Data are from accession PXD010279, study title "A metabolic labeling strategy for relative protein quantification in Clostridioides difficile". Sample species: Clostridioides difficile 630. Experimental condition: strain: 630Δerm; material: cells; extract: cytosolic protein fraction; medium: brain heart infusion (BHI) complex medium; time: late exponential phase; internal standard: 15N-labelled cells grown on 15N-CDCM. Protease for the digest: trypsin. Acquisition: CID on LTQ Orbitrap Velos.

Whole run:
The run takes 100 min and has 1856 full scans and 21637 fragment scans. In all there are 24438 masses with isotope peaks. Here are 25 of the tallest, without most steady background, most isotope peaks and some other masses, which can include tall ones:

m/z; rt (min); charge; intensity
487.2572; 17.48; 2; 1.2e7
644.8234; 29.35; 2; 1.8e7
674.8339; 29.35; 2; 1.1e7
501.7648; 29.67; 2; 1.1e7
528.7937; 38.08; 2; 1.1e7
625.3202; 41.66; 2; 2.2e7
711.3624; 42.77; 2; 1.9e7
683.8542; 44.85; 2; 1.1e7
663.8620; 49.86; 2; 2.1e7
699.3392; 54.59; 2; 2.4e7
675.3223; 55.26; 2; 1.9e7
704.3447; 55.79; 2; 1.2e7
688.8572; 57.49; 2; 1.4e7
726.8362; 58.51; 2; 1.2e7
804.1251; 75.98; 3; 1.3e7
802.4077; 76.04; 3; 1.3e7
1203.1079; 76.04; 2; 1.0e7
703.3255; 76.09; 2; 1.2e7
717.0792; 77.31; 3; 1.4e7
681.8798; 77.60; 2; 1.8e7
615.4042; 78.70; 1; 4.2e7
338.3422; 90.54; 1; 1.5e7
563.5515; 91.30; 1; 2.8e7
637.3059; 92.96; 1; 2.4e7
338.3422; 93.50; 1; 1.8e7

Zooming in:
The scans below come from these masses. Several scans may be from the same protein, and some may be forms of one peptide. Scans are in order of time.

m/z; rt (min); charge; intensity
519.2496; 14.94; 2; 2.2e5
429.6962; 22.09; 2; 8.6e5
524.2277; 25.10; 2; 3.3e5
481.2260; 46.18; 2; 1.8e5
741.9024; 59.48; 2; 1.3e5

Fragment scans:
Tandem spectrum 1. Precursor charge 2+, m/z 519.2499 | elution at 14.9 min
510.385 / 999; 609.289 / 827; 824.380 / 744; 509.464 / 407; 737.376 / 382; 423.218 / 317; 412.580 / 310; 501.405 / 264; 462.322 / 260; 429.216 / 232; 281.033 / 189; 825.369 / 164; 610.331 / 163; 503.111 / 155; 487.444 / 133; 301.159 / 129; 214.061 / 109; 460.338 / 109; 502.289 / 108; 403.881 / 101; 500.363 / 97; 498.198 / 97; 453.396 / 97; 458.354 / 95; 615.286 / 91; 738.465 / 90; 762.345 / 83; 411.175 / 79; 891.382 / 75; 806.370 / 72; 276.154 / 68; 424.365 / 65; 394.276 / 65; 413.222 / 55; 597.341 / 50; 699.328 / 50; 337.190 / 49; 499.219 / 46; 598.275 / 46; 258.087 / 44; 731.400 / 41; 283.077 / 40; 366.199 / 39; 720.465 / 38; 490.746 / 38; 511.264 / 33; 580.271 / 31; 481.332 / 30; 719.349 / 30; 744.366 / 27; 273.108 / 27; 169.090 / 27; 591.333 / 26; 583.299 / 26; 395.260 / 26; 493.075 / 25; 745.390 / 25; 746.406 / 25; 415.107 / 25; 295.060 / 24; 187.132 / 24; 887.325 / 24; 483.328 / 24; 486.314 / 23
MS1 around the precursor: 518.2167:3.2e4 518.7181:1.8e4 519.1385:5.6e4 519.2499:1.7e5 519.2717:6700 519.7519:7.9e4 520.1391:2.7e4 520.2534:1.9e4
Assignments: 276.15 y2 +EK, 609.29 y5 +SVM[+15.9949], 737.38 y6 +Q, 824.38 y7 +S, 490.75 y9^2 +GV, 301.16 b4, 429.22 b5 +Q, 615.29 b7 +SV, 762.35 b8 +M[+15.9949], 891.38 b9 +E, 719.35 y6-H2O, 806.37 y7-H2O, 499.22 b6-NH3, 598.28 b7-NH3
Possible sequences:
* GGVSQSVM[+15.9949]EK 0.99
From: (R)-2-hydroxy-4-methylpentanoate CoA-transferase (hadA, Q5U921)

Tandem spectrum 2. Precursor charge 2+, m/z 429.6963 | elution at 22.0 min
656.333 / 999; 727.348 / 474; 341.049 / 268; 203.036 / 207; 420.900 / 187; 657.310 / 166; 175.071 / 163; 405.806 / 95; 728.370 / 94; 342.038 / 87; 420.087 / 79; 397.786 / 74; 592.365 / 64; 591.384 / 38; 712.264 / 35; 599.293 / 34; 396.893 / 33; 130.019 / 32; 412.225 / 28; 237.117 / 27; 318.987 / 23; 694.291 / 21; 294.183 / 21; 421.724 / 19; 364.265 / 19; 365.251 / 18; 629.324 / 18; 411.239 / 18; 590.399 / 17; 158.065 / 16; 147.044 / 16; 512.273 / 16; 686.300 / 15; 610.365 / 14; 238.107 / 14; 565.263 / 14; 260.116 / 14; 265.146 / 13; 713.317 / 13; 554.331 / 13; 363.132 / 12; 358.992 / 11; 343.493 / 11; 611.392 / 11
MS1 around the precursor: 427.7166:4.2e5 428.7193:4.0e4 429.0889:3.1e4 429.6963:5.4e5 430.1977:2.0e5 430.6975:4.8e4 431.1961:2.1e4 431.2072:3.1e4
Assignments: 294.18 y2 +FK, 512.27 y4 +M[+15.9949]A, 599.29 y5 +S, 656.33 y6 +G, 727.35 y7 +A, 260.12 b3 +MAG, 712.26 b7, 694.29 b7-H2O, 363.13 internal AGSM[+15.9949]
Possible sequences:
* MAGSM[+15.9949]AFK 0.99
From: Elongation factor G (fusA, Q18CF4)

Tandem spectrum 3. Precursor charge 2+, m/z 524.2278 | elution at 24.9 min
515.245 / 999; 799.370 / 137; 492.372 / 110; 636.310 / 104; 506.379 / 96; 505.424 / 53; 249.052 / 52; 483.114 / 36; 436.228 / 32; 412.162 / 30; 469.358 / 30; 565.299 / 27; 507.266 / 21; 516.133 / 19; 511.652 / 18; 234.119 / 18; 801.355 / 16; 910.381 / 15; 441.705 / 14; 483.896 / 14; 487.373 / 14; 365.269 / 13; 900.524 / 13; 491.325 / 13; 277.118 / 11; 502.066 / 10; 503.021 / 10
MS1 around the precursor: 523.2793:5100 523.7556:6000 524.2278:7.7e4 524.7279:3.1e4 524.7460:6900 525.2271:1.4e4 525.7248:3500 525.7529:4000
Assignments: 436.23 y4, 636.31 y6 +AE, 799.37 y7 +Y, 412.16 b3 +M[+15.9949]TY, 441.71 y8-H2O^2
Possible sequences:
* M[+15.9949]TYAEAMSK 0.90
From: Aspartate--tRNA ligase (aspS, Q183H4)

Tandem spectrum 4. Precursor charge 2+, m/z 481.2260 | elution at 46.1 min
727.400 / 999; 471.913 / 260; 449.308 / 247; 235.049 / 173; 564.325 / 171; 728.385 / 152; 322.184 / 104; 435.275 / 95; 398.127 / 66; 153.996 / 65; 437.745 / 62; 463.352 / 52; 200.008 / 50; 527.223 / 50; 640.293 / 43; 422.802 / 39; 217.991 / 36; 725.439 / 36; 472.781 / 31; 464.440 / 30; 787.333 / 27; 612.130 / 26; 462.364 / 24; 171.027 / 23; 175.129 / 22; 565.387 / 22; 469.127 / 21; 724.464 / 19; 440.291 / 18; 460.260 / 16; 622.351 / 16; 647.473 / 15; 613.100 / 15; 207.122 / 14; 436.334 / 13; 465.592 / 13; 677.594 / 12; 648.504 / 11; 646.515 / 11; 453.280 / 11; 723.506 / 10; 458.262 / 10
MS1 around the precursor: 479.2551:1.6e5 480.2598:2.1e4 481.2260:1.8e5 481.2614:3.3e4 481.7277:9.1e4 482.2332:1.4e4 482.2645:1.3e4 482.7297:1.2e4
Assignments: 322.18 y2 +FR, 435.28 y3 +I, 564.33 y4 +E, 727.40 y5 +Y, 398.13 b3 +SM[+15.9949]Y, 787.33 b6 +EIF
Possible sequences:
* SM[+15.9949]YEIFR 0.99
From: glutamine synthetase (glnA, Q18BL0)

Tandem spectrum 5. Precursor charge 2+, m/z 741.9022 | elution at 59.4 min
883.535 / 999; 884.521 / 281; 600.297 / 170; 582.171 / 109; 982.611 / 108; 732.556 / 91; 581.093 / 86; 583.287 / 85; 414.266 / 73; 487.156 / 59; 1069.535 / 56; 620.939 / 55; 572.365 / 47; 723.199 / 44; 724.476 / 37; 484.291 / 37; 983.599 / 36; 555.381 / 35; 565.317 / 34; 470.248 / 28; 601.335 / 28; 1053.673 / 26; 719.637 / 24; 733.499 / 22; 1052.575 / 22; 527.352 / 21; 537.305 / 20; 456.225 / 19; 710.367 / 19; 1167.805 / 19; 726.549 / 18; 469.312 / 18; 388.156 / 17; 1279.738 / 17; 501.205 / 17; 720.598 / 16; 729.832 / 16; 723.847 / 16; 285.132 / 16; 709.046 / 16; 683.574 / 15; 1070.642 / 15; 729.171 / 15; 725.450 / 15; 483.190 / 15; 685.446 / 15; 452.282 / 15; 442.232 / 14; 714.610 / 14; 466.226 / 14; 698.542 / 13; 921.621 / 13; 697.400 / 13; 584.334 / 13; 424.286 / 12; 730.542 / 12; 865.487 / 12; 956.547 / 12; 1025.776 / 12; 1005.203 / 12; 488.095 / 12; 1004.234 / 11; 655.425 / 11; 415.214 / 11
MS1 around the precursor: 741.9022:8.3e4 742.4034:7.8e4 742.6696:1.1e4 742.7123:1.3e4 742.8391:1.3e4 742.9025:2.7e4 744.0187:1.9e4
Assignments: 414.27 y4, 527.35 y5 +L, 655.43 y6 +Q, 883.54 y8 +PM, 982.61 y9 +V, 584.33 y11^2 +NA, 600.30 b6, 1069.54 b10, 583.29 b6-NH3, 452.28 internal QLPI, 456.23 internal VPMQ, 470.25 internal PMQL, 983.60 y9 isotope
Possible sequences:
* LN[+0.9840]SNAVPMQLPIGK 0.45
* LNSN[+0.9840]AVPMQLPIGK 0.20
From: Elongation factor G (fusA, Q18CF4), if the peptide is right

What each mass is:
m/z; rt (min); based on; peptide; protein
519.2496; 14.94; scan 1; GGVSQSVM[+15.9949]EK; hadA
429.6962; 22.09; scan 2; MAGSM[+15.9949]AFK; fusA
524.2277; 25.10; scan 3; M[+15.9949]TYAEAMSK; aspS
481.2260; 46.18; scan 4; SM[+15.9949]YEIFR; glnA
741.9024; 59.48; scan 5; LN[+0.9840]SNAVPMQLPIGK (only a guess); fusA, if the peptide is right